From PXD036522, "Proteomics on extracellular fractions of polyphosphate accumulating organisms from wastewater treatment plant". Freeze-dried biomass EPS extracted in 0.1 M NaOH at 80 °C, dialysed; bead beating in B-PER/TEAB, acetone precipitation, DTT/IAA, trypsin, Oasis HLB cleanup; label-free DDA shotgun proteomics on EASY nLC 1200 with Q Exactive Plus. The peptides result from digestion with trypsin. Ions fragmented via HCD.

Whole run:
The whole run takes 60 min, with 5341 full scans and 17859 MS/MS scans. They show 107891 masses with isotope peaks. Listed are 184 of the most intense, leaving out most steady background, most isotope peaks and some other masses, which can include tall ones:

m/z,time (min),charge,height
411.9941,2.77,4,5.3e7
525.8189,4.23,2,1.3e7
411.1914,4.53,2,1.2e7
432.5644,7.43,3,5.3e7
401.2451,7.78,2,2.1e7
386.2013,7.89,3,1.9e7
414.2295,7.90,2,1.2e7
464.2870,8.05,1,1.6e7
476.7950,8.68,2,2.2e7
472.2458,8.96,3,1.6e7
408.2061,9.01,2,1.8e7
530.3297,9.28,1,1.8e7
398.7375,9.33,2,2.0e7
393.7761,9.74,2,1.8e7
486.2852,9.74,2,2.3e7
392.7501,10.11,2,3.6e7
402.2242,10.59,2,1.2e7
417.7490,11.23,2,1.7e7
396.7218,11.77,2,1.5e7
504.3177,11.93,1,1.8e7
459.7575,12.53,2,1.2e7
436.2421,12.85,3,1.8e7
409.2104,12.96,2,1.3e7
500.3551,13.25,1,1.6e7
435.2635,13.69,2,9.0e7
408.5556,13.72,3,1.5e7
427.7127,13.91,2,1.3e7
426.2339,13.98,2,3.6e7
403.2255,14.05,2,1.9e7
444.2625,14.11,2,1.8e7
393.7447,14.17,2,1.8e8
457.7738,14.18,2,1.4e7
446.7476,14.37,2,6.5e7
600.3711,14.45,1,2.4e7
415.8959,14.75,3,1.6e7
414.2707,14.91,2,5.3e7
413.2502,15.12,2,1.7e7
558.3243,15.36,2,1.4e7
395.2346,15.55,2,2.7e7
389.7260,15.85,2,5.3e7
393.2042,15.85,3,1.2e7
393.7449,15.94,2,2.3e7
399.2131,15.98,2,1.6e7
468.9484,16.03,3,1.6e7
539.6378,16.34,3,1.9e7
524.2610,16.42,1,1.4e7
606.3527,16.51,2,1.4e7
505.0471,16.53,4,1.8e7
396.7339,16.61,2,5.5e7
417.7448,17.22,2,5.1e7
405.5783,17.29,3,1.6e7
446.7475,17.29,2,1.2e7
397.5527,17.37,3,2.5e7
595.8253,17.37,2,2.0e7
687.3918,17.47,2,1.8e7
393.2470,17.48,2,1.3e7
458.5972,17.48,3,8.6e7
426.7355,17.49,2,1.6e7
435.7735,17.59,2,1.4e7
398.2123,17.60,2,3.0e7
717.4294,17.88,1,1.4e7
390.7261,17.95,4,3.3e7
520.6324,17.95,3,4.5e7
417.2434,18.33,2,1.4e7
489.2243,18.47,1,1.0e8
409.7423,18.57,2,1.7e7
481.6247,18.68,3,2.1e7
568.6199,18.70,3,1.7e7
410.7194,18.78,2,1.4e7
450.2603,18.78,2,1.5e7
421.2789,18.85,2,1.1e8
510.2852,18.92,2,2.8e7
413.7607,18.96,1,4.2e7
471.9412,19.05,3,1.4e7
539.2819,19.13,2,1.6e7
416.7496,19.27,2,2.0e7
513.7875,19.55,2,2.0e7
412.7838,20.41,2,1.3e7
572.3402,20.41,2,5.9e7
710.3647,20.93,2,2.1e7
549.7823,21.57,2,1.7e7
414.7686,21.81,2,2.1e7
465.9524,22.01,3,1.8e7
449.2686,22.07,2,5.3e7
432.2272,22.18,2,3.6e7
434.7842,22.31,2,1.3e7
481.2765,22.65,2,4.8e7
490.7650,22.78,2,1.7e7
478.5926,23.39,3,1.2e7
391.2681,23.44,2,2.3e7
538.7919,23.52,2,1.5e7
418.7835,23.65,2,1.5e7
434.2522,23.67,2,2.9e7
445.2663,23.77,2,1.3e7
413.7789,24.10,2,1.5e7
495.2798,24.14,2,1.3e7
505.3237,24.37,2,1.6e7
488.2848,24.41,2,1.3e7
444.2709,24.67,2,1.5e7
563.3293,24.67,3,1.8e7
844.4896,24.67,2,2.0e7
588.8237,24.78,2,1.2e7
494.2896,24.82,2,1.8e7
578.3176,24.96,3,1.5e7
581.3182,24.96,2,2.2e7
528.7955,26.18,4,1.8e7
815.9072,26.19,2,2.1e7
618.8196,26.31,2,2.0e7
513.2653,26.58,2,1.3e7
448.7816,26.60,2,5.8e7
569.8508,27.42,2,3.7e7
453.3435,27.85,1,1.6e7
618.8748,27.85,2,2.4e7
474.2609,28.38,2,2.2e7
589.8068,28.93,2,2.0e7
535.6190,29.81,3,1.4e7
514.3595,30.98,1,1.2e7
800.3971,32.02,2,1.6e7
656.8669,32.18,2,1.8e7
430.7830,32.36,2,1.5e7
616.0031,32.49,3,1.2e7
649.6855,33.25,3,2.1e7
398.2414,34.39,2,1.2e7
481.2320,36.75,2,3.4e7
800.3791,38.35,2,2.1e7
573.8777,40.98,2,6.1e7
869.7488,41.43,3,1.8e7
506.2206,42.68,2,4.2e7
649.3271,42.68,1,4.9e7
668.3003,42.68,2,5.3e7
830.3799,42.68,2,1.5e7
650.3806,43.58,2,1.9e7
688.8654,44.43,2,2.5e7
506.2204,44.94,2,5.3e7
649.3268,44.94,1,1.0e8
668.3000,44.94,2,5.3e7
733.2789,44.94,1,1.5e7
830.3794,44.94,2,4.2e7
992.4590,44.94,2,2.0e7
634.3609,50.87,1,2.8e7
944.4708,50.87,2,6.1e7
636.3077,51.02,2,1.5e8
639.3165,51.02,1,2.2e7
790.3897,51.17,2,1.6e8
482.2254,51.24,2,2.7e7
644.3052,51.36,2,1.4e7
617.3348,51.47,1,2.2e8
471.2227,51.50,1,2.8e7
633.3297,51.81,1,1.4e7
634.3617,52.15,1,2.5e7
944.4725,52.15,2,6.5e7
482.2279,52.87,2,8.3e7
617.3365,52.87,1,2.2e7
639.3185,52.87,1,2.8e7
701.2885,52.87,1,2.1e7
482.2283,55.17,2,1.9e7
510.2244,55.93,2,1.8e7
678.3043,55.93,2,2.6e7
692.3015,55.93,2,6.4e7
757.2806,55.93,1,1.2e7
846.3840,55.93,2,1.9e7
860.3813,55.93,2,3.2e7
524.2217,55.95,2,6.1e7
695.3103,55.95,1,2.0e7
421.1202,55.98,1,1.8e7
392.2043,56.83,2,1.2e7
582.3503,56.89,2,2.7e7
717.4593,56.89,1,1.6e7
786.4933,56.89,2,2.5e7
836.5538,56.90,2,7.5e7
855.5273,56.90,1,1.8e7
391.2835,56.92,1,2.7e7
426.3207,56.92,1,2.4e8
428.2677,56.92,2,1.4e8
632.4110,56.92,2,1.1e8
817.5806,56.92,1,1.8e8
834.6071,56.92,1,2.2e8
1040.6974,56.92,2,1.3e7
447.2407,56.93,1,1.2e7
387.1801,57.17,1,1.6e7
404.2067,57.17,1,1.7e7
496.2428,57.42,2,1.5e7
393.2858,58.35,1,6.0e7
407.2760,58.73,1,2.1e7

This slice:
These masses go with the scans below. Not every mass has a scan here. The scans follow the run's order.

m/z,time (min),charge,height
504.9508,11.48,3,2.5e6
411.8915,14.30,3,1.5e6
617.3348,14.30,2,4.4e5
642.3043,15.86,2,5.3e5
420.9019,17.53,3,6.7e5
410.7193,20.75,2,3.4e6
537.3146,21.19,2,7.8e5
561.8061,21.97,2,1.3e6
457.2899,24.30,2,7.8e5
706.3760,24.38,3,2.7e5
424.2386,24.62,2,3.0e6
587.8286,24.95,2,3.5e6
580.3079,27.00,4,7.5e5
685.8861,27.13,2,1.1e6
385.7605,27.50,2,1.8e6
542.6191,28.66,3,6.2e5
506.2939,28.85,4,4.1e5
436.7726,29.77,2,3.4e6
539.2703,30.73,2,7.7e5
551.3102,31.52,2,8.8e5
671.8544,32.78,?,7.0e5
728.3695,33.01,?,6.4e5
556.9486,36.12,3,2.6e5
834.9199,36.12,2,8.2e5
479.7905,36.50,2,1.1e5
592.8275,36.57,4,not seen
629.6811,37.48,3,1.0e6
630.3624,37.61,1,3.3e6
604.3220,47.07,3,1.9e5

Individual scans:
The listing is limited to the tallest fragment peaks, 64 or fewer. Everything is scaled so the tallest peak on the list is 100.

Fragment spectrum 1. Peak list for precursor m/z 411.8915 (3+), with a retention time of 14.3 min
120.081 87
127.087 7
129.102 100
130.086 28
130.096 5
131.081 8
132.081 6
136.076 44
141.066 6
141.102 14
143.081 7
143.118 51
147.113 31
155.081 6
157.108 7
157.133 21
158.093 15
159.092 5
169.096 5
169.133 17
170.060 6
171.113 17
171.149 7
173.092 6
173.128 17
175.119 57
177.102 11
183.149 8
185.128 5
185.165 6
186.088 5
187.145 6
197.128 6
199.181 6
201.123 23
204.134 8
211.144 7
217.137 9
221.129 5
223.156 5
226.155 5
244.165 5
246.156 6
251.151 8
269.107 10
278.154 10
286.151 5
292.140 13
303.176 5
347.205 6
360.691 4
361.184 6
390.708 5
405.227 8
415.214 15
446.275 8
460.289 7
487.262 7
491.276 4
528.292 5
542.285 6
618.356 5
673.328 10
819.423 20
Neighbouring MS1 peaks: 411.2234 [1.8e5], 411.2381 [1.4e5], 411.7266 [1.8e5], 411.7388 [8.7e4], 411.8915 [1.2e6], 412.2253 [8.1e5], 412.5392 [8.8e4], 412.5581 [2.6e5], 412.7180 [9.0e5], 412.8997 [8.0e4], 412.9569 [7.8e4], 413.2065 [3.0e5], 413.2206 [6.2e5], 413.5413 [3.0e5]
Fragment matches:
mz,ion
129.102,y1-H2O
130.086,y1-NH3
143.118,a2
147.113,y1
171.113,b2
278.154,y2
292.140,PGH internal
405.227,PGHI internal
415.214,y3
528.292,y4
542.285,PGHIH internal
673.328,PGHIHM internal
819.423,y7
Leading candidate: IGIMPGHIHMK
Estimated confidence: high, 99%
Could also be: none in contention

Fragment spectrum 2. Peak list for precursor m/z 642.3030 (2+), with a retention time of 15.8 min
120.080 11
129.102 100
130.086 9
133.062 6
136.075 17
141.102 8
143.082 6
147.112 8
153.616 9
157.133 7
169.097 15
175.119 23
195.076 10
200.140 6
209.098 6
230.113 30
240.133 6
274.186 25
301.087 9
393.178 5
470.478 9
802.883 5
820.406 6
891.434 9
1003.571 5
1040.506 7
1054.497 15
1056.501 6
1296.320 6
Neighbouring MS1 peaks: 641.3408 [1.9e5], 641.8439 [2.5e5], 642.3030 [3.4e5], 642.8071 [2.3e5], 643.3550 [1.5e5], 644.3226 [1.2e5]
Fragment matches:
mz,ion
136.075,imm(Y)
175.119,y1
230.113,b2
274.186,y2
393.178,b3
891.434,y8
1054.497,y9
Leading candidate: TQYAMATQDVR
Estimated confidence: fairly high, 85%
Could also be: none in contention

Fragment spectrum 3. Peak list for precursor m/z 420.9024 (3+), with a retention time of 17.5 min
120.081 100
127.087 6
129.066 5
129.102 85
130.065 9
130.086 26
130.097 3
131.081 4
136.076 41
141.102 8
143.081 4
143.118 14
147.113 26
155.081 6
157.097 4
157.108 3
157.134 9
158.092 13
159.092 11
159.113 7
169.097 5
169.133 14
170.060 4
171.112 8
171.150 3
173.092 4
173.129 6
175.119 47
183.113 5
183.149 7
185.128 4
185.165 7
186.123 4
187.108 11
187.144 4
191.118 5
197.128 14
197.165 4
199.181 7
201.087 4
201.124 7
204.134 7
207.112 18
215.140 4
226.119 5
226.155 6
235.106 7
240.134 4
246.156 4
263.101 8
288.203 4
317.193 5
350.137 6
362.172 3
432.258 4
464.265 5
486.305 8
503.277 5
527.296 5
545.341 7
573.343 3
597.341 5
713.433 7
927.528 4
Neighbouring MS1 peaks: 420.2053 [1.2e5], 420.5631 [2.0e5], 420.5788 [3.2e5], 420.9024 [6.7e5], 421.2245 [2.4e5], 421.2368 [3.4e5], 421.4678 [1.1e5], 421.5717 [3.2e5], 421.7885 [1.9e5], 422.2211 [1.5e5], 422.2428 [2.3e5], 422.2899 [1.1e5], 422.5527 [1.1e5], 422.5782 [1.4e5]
Fragment matches:
mz,ion
120.081,imm(F)
129.102,y1-H2O
130.086,y1-NH3
147.113,y1
159.113,a2
169.097,b2-H2O
186.123,y2-H2O
187.108,b2
204.134,y2
350.137,SFD internal
362.172,FDV internal
464.265,y9++
486.305,y5
597.341,y6-NH3
713.433,y7
927.528,y9
Leading candidate: VSFDVVQGPKGK
Estimated confidence: high, 99%
Could also be: none in contention

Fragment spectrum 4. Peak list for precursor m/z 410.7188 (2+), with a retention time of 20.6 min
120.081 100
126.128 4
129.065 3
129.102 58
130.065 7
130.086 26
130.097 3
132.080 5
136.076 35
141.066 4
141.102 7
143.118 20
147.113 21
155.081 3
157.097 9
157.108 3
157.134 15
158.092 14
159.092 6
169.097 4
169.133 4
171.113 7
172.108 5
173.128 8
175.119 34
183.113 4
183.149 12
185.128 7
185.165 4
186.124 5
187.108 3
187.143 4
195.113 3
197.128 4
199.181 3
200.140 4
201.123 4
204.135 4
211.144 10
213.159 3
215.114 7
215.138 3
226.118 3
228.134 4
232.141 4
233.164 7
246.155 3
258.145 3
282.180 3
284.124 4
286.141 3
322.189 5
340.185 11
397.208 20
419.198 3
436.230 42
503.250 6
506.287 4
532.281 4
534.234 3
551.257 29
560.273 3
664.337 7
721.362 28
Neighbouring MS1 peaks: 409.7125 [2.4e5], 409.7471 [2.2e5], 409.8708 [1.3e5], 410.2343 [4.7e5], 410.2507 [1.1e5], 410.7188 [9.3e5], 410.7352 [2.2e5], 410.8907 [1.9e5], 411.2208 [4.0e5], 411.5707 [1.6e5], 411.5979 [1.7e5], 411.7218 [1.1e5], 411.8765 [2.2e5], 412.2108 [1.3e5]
Fragment matches:
mz,ion
120.081,imm(F)
129.102,a2
143.118,GL-CO internal
157.097,b2
157.108,y1-H2O
158.092,y1-NH3
171.113,GL internal
175.119,y1
286.141,GLD internal
436.230,y3
532.281,b5
534.234,y4-NH3
551.257,y4
664.337,y5
721.362,y6
Leading candidate: VGLDFNR
Estimated confidence: high, 99%
Could also be: none in contention

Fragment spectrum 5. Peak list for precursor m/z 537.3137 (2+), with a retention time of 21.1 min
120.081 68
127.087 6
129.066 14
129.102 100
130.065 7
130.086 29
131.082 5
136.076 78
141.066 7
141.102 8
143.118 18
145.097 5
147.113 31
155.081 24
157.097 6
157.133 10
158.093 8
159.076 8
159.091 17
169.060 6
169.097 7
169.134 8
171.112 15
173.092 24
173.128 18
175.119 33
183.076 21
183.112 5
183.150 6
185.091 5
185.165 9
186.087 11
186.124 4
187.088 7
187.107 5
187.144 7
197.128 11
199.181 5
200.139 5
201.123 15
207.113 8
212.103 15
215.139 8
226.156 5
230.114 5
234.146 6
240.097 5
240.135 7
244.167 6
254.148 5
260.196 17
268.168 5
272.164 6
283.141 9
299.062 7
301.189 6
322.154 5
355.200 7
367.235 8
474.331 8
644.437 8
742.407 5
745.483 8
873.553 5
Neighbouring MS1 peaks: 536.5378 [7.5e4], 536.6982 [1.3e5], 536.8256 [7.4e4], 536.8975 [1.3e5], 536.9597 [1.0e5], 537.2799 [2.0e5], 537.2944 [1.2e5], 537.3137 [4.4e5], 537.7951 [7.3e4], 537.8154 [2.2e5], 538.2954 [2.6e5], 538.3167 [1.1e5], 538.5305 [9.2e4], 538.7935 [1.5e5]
Fragment matches:
mz,ion
129.102,y1-H2O
130.086,y1-NH3
147.113,y1
173.092,a2
183.076,b2-H2O
230.114,a3
240.097,b3-H2O
260.196,y2
474.331,y4
644.437,y6
745.483,y7
873.553,y9
Leading candidate: EAGATGITILK
Estimated confidence: high, 99%
Could also be: none in contention

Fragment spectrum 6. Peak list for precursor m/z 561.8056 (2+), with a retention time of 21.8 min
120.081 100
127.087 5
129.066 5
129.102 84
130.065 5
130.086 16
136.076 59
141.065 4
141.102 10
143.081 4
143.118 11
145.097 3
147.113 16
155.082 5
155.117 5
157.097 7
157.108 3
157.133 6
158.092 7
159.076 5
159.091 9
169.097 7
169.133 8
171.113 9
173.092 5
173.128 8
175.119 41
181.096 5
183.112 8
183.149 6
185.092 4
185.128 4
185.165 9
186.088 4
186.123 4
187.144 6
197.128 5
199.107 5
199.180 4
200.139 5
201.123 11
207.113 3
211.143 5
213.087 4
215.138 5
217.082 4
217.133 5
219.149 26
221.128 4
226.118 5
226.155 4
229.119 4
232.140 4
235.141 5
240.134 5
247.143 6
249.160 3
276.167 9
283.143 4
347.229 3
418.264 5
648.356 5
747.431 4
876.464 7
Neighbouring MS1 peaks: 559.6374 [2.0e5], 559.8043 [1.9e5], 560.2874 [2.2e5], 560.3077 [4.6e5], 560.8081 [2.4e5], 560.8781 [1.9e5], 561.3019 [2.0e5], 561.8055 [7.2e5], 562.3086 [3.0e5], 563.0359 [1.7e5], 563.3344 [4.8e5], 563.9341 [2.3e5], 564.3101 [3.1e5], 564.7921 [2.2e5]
Fragment matches:
mz,ion
120.081,imm(F)
129.102,y1-H2O
130.086,y1-NH3
147.113,y1
219.149,a2
247.143,b2
347.229,y3
418.264,y4
648.356,y6
747.431,y7
876.464,y8
Leading candidate: FVEVTEASLK
Estimated confidence: high, 99%
Could also be: none in contention

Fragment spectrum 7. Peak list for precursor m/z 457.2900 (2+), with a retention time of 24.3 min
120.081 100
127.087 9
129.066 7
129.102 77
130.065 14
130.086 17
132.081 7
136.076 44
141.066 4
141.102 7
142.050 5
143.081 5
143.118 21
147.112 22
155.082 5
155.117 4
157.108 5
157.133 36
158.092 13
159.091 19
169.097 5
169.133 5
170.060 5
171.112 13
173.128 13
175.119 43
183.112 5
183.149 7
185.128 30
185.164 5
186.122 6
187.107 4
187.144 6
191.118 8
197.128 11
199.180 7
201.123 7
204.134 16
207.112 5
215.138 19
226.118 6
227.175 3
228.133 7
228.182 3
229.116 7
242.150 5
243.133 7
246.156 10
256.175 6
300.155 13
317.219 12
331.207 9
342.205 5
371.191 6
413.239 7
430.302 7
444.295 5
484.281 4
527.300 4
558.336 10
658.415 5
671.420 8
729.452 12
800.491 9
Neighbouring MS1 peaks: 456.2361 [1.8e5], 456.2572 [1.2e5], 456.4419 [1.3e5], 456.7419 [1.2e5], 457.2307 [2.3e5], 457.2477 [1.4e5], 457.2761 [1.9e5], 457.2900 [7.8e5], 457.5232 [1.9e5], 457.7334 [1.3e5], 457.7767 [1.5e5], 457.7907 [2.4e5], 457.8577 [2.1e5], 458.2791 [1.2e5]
Fragment matches:
mz,ion
129.102,y1-H2O
130.086,y1-NH3
147.112,y1
157.133,a2
185.128,b2
186.122,y2-H2O
187.107,y2-NH3
204.134,y2
242.150,AAV internal
300.155,AVE internal
317.219,y3
342.205,VEL internal
371.191,AAVE internal
413.239,AVEL internal
430.302,y4
484.281,b5
658.415,y6
729.452,y7
800.491,y8
Leading candidate: IAAVELLGK
Estimated confidence: high, 99%
Could also be: none in contention

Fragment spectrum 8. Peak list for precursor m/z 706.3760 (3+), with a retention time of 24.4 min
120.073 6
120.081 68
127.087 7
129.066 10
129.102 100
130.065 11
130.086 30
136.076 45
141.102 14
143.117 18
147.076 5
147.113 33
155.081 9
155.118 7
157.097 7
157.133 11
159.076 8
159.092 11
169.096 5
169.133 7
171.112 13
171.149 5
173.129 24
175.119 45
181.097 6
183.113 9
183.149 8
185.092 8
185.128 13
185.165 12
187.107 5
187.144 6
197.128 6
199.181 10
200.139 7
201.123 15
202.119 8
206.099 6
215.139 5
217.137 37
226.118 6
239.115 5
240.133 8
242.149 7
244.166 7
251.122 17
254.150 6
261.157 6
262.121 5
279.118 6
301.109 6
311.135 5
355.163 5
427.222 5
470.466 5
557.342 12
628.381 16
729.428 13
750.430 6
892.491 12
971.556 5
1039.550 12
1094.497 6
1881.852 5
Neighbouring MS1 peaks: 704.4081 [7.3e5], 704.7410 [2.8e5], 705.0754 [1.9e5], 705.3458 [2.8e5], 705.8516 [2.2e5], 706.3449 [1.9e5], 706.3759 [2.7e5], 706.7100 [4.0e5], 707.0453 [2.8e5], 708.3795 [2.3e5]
Fragment matches: no assignments
Leading candidate: no peptide assigned

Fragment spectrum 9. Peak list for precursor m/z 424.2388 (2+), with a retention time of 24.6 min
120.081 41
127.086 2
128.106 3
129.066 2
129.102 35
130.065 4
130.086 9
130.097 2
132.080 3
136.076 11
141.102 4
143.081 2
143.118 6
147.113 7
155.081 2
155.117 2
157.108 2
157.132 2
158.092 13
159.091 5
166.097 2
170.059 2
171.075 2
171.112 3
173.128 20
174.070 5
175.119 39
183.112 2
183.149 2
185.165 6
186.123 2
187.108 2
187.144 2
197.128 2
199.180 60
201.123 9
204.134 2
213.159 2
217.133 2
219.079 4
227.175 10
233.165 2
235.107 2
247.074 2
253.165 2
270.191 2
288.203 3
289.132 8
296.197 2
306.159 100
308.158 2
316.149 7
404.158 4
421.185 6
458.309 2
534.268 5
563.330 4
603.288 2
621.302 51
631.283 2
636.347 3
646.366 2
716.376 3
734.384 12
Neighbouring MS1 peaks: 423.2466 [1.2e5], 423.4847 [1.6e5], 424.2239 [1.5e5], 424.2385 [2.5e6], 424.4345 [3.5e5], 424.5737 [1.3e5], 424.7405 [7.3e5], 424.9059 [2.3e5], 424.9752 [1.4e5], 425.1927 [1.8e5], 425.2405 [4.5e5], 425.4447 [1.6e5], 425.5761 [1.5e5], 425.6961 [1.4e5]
Fragment matches:
mz,ion
157.108,y1-H2O
158.092,y1-NH3
173.128,LS-CO internal
175.119,y1
183.112,LS-H2O internal
199.180,a2
201.123,LS internal
219.079,DM-CO internal
227.175,b2
247.074,DM internal
289.132,y2-NH3
296.197,b3-H2O
306.159,y2
316.149,SLD internal
404.158,y3-NH3
421.185,y3
534.268,y4
603.288,y5-H2O
621.302,y5
716.376,y6-H2O
734.384,y6
Leading candidate: LLSLDMR
Estimated confidence: fairly high, 95%
Could also be: none in contention

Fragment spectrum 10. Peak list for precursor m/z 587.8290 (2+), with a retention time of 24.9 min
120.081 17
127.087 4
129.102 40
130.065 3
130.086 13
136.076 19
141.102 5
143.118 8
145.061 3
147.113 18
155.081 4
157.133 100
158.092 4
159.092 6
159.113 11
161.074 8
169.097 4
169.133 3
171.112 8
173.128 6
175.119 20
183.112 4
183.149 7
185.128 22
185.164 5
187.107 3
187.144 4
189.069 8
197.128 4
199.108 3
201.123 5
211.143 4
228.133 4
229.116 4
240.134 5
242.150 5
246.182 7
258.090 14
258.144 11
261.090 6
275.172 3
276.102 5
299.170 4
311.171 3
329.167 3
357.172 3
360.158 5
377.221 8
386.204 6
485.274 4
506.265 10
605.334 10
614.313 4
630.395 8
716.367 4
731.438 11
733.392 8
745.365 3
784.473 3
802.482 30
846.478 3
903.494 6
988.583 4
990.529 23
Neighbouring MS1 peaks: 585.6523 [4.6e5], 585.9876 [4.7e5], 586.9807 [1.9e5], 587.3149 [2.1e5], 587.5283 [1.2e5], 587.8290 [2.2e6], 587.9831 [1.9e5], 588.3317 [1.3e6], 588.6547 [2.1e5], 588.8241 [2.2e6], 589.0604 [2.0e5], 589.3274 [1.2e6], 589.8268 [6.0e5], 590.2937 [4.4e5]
Fragment matches:
mz,ion
129.102,y1-H2O
130.086,y1-NH3
147.113,y1
157.133,a2
185.128,b2
240.134,ISG-H2O internal
246.182,y2
258.144,ISG internal
299.170,GLQ internal
311.171,b4-H2O
360.158,VEM internal
377.221,y3
386.204,SGLQ internal
506.265,y4
605.334,y5
716.367,y6-NH3
733.392,y6
846.478,y7
903.494,y8
990.529,y9
Leading candidate: AISGLQVEMVK
Estimated confidence: high, 99%
Could also be: none in contention

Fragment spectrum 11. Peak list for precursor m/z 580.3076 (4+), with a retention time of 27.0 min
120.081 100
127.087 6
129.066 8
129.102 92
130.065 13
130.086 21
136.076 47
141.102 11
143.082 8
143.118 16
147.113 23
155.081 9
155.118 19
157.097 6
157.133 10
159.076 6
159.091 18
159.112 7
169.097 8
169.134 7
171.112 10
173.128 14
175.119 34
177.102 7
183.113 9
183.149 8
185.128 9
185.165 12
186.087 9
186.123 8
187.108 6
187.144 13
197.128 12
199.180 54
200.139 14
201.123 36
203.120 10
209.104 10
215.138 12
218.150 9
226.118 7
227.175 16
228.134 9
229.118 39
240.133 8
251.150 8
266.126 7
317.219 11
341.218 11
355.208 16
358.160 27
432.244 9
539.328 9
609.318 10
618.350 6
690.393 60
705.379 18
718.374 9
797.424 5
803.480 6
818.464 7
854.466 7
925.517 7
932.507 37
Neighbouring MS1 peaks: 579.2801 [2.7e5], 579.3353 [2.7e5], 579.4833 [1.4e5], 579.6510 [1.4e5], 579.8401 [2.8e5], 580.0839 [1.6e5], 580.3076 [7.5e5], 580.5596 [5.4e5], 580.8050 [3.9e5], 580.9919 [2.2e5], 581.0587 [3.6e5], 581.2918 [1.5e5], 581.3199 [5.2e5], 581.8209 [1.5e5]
Fragment matches:
mz,ion
120.081,imm(F)
129.102,y1-H2O
130.086,y1-NH3
147.113,y1
200.139,y2-H2O
201.123,y2-NH3
203.120,a2
218.150,y2
228.134,LGG internal
355.208,y3
539.328,y5
609.318,b5
854.466,y8
925.517,y9
Leading candidate: VMIHQPLGGFQGQASDIAIHAK
Estimated confidence: fairly high, 90%
Could also be: none in contention

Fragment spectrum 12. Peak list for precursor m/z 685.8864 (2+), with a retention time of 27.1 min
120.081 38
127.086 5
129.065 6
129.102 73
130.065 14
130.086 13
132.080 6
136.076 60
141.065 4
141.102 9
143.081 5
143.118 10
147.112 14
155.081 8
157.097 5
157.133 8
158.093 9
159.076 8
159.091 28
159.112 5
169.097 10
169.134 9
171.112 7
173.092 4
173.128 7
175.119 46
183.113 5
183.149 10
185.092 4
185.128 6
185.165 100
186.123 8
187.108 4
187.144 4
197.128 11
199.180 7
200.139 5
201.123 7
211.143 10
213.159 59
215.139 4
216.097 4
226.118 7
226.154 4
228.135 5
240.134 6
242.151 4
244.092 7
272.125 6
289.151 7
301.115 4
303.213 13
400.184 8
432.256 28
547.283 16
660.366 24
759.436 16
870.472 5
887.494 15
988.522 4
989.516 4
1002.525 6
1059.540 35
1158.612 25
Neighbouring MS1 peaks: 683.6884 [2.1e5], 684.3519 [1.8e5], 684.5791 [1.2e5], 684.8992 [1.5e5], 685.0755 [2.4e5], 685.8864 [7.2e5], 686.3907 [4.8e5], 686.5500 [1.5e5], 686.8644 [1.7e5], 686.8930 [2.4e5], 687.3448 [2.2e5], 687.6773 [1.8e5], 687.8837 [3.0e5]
Fragment matches:
mz,ion
129.102,VG-CO internal
141.065,AS-H2O internal
157.097,VG internal
158.093,y1-NH3
159.076,AS internal
159.112,SV-CO internal
169.097,SV-H2O internal
175.119,y1
185.165,a2
187.108,SV internal
200.139,QV-CO internal
213.159,b2
216.097,DQ-CO internal
228.135,QV internal
244.092,DQ internal
272.125,VGD internal
301.115,GDQ internal
400.184,VGDQ internal
432.256,y4
547.283,y5
660.366,y6
759.436,y7
870.472,y8-NH3
887.494,y8
1002.525,y9
1059.540,y10
1158.612,y11
Leading candidate: VIVGDQVLDASVR
Estimated confidence: high, 99%
Could also be: none in contention

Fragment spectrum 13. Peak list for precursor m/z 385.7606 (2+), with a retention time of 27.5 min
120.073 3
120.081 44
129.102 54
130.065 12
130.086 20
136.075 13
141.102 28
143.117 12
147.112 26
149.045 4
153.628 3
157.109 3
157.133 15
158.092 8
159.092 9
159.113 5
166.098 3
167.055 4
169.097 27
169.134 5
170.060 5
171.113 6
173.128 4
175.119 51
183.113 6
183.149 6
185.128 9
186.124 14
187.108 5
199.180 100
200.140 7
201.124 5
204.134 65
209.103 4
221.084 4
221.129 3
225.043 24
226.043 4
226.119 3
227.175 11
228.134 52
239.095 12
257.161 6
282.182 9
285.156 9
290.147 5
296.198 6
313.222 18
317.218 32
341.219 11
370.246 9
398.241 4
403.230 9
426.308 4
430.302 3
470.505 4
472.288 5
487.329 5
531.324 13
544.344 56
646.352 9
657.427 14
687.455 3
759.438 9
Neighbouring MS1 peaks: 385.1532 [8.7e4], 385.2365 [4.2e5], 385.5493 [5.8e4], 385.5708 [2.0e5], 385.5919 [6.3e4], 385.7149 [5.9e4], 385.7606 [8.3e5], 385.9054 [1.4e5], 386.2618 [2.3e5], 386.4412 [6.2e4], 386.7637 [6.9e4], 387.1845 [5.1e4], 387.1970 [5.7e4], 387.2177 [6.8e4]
Fragment matches:
mz,ion
129.102,y1-H2O
130.086,y1-NH3
147.112,y1
186.124,y2-H2O
187.108,y2-NH3
199.180,a2
204.134,y2
227.175,b2
228.134,IGG internal
313.222,a4
317.218,y3
341.219,b4
430.302,y4
544.344,y6
657.427,y7
Leading candidate: LIGGLLGK
Estimated confidence: low, 50%
Could also be: LLGGLLGK (low, 50%)

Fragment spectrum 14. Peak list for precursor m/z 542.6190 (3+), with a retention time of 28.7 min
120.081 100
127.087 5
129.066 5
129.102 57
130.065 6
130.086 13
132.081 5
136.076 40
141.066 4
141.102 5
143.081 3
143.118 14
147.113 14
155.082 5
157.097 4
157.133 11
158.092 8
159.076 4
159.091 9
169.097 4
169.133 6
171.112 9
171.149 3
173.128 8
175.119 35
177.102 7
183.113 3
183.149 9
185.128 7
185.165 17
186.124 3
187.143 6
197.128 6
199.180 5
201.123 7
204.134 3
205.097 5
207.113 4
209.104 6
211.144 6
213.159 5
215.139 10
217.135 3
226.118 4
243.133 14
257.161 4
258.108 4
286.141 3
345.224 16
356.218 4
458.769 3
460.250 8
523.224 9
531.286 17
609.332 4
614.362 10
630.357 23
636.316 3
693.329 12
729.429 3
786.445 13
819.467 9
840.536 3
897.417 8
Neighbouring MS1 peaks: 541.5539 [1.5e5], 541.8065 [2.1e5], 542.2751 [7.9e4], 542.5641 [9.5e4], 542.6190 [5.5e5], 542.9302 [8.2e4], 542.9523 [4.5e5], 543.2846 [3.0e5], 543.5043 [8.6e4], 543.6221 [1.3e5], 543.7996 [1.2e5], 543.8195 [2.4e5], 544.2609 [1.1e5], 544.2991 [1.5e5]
Fragment matches:
mz,ion
120.081,imm(F)
129.066,AG internal
129.102,GV-CO internal
143.118,GL-CO internal
157.097,GV internal
158.092,y1-NH3
171.112,GL internal
175.119,y1
177.102,GF-CO internal
205.097,GF internal
209.104,b2
257.161,y2-NH3
258.108,AGE internal
286.141,VAD internal
345.224,y3
460.250,y4
523.224,b6
531.286,y5
630.357,y6
636.316,b7
693.329,b8
729.429,y7
786.445,y8
897.417,b10
Leading candidate: HAGEAGLGFGVVADAVR
Estimated confidence: high, 99%
Could also be: none in contention

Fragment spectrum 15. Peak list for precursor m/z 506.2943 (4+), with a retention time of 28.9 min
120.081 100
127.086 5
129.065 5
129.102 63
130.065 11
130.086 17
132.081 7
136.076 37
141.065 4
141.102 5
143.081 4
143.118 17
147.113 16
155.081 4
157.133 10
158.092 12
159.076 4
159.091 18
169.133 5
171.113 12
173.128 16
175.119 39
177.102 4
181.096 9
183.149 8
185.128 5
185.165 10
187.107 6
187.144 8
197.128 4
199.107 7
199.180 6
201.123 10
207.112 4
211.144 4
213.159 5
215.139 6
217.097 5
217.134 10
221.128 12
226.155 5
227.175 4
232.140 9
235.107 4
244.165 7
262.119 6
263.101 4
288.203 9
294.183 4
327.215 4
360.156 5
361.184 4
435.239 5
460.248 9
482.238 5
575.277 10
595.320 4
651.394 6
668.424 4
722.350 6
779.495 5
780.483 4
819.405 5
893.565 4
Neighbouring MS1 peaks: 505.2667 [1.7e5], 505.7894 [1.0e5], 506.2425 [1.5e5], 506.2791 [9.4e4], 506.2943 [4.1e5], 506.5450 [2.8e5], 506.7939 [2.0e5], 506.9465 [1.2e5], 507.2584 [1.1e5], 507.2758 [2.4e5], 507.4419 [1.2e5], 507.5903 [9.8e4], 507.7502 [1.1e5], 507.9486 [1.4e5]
Fragment matches:
mz,ion
120.081,imm(F)
143.118,a2
158.092,y1-NH3
171.113,b2
175.119,y1
181.096,y3++
232.140,y2
327.215,b3
360.156,PFD internal
361.184,y3
460.248,y4
575.277,y5
651.394,b6
722.350,y6
779.495,b7
819.405,y7
Leading candidate: GLRPQVKPTLIPFDVEGR
Estimated confidence: high, 99%
Could also be: none in contention

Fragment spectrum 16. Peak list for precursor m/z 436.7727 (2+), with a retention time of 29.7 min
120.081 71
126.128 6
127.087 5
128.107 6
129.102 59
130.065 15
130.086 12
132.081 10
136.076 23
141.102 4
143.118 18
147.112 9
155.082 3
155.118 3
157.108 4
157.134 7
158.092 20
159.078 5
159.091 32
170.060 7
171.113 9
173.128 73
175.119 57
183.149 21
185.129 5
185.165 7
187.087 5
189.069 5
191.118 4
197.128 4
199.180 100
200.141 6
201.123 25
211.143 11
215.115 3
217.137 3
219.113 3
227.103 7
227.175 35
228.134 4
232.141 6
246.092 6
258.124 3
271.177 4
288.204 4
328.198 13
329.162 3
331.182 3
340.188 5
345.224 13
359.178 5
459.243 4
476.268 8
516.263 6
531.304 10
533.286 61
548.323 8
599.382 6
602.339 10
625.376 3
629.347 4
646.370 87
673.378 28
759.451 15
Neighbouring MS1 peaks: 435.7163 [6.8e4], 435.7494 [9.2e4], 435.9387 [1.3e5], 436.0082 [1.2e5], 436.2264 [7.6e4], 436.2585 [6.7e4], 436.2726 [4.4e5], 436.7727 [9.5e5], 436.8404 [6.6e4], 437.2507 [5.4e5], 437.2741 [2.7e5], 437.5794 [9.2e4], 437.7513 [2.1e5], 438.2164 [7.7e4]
Fragment matches:
mz,ion
143.118,LG-CO internal
157.108,y1-H2O
158.092,y1-NH3
171.113,LG internal
175.119,y1
189.069,GM internal
199.180,a2
227.175,b2
246.092,GMG internal
271.177,y2-NH3
288.204,y2
328.198,y3-NH3
345.224,y3
459.243,y4-NH3
476.268,y4
516.263,y5-NH3
533.286,y5
629.347,y6-NH3
646.370,y6
759.451,y7
Leading candidate: LLLGMGLR
Estimated confidence: high, 99%
Could also be: none in contention

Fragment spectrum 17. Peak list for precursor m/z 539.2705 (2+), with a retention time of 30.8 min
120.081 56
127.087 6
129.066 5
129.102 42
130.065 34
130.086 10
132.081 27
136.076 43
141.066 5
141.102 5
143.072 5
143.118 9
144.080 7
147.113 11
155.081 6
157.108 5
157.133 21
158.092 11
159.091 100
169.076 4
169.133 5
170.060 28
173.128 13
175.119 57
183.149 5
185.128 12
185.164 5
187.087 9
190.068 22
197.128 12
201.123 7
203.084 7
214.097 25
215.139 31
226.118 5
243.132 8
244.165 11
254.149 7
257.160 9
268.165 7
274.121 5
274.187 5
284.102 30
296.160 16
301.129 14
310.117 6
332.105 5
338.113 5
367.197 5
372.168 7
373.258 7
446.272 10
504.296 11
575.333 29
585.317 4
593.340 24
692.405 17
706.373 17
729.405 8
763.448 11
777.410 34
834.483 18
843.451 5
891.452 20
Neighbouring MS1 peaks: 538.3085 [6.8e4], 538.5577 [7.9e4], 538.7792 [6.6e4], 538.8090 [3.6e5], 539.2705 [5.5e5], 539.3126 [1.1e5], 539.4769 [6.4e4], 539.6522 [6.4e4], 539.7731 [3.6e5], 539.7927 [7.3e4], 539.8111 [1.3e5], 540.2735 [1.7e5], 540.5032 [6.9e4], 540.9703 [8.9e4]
Fragment matches:
mz,ion
157.108,y1-H2O
158.092,y1-NH3
159.091,imm(W)
175.119,y1
257.160,y2-NH3
274.121,AMA internal
274.187,y2
284.102,b2-NH3
301.129,b2
372.168,b3
373.258,y3
504.296,y4
575.333,y5
706.373,y6
777.410,y7
891.452,y8
Leading candidate: WNAMAMVVR
Estimated confidence: high, 99%
Could also be: none in contention

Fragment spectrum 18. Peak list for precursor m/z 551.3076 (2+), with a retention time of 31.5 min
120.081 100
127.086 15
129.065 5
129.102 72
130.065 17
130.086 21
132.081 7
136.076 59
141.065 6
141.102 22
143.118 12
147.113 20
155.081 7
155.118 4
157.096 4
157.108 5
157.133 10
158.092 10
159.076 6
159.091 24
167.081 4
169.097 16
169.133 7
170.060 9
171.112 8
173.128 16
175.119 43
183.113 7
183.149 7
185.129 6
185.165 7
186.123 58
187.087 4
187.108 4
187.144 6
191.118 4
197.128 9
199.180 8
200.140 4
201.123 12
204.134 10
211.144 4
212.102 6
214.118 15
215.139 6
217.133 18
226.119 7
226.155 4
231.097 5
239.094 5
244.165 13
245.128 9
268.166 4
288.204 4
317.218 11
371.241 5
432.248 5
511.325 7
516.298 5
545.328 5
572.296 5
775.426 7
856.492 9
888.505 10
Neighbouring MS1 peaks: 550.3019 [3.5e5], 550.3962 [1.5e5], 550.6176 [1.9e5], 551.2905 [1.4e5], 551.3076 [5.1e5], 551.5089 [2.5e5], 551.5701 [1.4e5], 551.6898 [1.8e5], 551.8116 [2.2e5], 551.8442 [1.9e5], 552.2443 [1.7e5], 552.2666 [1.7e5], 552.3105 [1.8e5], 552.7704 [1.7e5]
Fragment matches:
mz,ion
129.102,y1-H2O
130.086,y1-NH3
147.113,y1
186.123,a2
187.108,y2-NH3
204.134,y2
214.118,b2
317.218,y3
432.248,y4
545.328,y5
775.426,y7
888.505,y8
Leading candidate: NVLTELDLGK
Estimated confidence: fairly high, 90%
Could also be: none in contention

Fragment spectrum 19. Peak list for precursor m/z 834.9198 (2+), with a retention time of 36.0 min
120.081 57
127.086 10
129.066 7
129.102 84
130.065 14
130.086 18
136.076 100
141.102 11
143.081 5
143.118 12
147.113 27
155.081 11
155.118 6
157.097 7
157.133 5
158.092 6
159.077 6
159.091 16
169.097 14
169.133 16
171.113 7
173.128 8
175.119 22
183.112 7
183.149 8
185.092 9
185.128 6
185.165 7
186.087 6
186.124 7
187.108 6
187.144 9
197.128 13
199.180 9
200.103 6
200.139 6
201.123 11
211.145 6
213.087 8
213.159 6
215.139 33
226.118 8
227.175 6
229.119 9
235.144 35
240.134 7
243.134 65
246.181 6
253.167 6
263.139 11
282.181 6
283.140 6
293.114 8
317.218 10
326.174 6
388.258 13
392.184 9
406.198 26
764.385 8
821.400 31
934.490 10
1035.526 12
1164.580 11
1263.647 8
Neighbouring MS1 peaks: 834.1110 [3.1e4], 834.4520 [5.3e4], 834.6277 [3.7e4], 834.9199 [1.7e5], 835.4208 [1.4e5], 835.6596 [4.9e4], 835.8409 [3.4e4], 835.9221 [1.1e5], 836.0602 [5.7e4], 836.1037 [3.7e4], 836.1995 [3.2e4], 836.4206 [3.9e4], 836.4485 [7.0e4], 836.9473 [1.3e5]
Fragment matches:
mz,ion
129.102,y1-H2O
130.086,y1-NH3
136.076,imm(Y)
147.113,y1
215.139,a2
243.134,b2
246.181,y2
317.218,y3
388.258,y4
392.184,EYV internal
406.198,b3
764.385,y8
821.400,y9
934.490,y10
1035.526,y11
1164.580,y12
1263.647,y13
Leading candidate: LEYVETLGGGMMAAVK
Estimated confidence: high, 99%
Could also be: none in contention

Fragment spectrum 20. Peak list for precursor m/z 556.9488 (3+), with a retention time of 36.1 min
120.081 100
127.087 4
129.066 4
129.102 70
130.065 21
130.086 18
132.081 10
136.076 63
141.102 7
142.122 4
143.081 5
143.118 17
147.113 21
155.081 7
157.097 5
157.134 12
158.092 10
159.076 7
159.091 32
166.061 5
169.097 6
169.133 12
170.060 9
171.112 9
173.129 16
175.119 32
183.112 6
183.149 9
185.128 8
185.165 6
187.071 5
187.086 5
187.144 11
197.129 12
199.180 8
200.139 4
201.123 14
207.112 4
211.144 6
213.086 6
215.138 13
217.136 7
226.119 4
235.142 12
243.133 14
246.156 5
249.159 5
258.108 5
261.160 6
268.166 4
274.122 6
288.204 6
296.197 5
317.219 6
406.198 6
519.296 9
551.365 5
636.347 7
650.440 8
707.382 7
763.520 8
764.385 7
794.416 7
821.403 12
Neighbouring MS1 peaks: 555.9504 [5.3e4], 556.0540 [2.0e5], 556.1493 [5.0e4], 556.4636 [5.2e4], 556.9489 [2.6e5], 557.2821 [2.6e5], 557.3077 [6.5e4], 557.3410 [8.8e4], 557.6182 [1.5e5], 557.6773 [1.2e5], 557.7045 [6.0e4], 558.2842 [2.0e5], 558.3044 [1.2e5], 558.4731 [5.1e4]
Same neutral mass as scan 19, in a different charge state and at about the same time. The peaks in common include that scan's b2, b3, y1, y3, y8 and y9.
Fragment matches:
mz,ion
129.102,y1-H2O
130.086,y1-NH3
136.076,imm(Y)
147.113,y1
215.138,a2
243.133,b2
274.122,MAA internal
317.219,y3
406.198,b3
519.296,y5
764.385,y8
821.403,y9
Leading candidate: LEYVETLGGGMMAAVK
Estimated confidence: fairly high, 90%
Could also be: none in contention

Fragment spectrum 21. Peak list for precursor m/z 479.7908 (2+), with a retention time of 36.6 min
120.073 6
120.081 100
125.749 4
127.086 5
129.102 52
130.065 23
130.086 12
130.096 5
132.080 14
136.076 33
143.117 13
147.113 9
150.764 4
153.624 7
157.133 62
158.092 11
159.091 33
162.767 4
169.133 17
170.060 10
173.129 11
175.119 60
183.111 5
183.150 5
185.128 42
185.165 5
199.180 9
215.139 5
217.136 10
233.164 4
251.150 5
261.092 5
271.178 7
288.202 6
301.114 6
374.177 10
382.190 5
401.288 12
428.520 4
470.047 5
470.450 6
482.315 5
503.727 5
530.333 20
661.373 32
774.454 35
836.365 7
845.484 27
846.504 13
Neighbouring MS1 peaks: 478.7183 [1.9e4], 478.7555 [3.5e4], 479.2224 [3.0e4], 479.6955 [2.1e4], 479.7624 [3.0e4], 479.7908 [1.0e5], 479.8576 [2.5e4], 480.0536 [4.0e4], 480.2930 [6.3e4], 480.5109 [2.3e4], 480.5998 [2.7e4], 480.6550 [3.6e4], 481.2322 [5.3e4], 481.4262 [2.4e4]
Fragment matches:
mz,ion
157.133,a2
158.092,y1-NH3
175.119,y1
185.128,b2
271.178,y2-NH3
288.202,y2
374.177,IME internal
401.288,y3
530.333,y4
661.373,y5
774.454,y6
845.484,y7
Leading candidate: LAIMELLR
Estimated confidence: low, 50%
Could also be: IAIMELLR (low, 50%)

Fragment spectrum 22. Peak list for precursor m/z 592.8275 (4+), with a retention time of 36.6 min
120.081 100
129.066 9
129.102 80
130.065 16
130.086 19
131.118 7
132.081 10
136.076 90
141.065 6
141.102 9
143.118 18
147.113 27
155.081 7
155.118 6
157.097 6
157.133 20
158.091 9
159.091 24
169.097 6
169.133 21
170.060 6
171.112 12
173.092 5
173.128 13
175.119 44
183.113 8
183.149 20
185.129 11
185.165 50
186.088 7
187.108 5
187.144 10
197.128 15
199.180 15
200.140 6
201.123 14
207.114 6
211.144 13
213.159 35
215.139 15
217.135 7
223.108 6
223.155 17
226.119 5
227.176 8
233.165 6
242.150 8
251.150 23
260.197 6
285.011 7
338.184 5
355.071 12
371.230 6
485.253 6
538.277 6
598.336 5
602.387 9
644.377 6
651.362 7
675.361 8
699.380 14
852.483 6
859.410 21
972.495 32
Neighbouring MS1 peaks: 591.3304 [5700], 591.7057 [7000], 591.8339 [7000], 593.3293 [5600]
Fragment matches:
mz,ion
120.081,imm(F)
129.102,y1-H2O
130.086,y1-NH3
136.076,imm(Y)
147.113,y1
223.155,a2
251.150,b2
260.197,y2
371.230,y3-NH3
538.277,PGFHV internal
602.387,y5
651.362,PGFHVL internal
852.483,y7
Leading candidate: HLPGFHVLPIYGGQSYTIQLK
Estimated confidence: fairly high, 90%
Could also be: none in contention

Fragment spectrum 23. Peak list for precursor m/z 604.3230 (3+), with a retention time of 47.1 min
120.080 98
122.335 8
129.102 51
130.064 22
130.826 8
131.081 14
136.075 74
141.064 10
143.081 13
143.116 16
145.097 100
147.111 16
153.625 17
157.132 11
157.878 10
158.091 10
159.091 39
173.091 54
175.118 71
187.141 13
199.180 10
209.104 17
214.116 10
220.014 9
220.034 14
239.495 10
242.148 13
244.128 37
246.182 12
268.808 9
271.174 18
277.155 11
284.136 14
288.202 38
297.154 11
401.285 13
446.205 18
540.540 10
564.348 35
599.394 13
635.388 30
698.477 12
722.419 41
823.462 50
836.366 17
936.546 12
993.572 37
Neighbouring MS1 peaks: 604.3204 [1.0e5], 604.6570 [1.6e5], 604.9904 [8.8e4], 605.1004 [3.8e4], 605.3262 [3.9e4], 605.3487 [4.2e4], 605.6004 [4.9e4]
Fragment matches:
mz,ion
136.075,imm(Y)
143.081,AA internal
145.097,a2
158.091,y1-NH3
173.091,b2
175.118,y1
214.116,AAA internal
242.148,LQ internal
244.128,b3
271.174,y2-NH3
277.155,YL internal
288.202,y2
297.154,b4-H2O
401.285,y3
446.205,b5
564.348,y4
635.388,y5
Leading candidate: TAAAMM(+15.99)LQGLTAAYLLR
Estimated confidence: medium, 70%
Could also be: TAAAM(+15.99)MLQGLTAAYLLR (very low, 30%)

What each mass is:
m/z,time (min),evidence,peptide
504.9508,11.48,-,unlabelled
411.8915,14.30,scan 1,IGIMPGHIHMK
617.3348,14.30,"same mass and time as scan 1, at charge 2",IGIMPGHIHMK
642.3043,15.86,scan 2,TQYAMATQDVR
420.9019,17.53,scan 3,VSFDVVQGPKGK
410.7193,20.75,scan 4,VGLDFNR
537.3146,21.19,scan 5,EAGATGITILK
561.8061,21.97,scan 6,FVEVTEASLK
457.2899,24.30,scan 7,IAAVELLGK
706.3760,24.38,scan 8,unlabelled
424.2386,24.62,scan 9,LLSLDMR
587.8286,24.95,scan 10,AISGLQVEMVK
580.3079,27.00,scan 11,VMIHQPLGGFQGQASDIAIHAK
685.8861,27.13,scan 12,VIVGDQVLDASVR
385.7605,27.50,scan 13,LIGGLLGK (I or L uncertain)
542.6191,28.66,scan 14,HAGEAGLGFGVVADAVR
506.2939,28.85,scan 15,GLRPQVKPTLIPFDVEGR
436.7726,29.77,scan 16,LLLGMGLR
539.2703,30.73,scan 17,WNAMAMVVR
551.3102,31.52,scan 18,NVLTELDLGK
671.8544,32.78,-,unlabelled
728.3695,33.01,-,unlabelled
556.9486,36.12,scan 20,LEYVETLGGGMMAAVK
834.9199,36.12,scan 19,LEYVETLGGGMMAAVK
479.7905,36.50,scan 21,LAIMELLR (I or L uncertain)
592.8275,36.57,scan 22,HLPGFHVLPIYGGQSYTIQLK
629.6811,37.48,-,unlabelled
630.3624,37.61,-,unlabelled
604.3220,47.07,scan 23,TAAAMM(+15.99)LQGLTAAYLLR (site uncertain)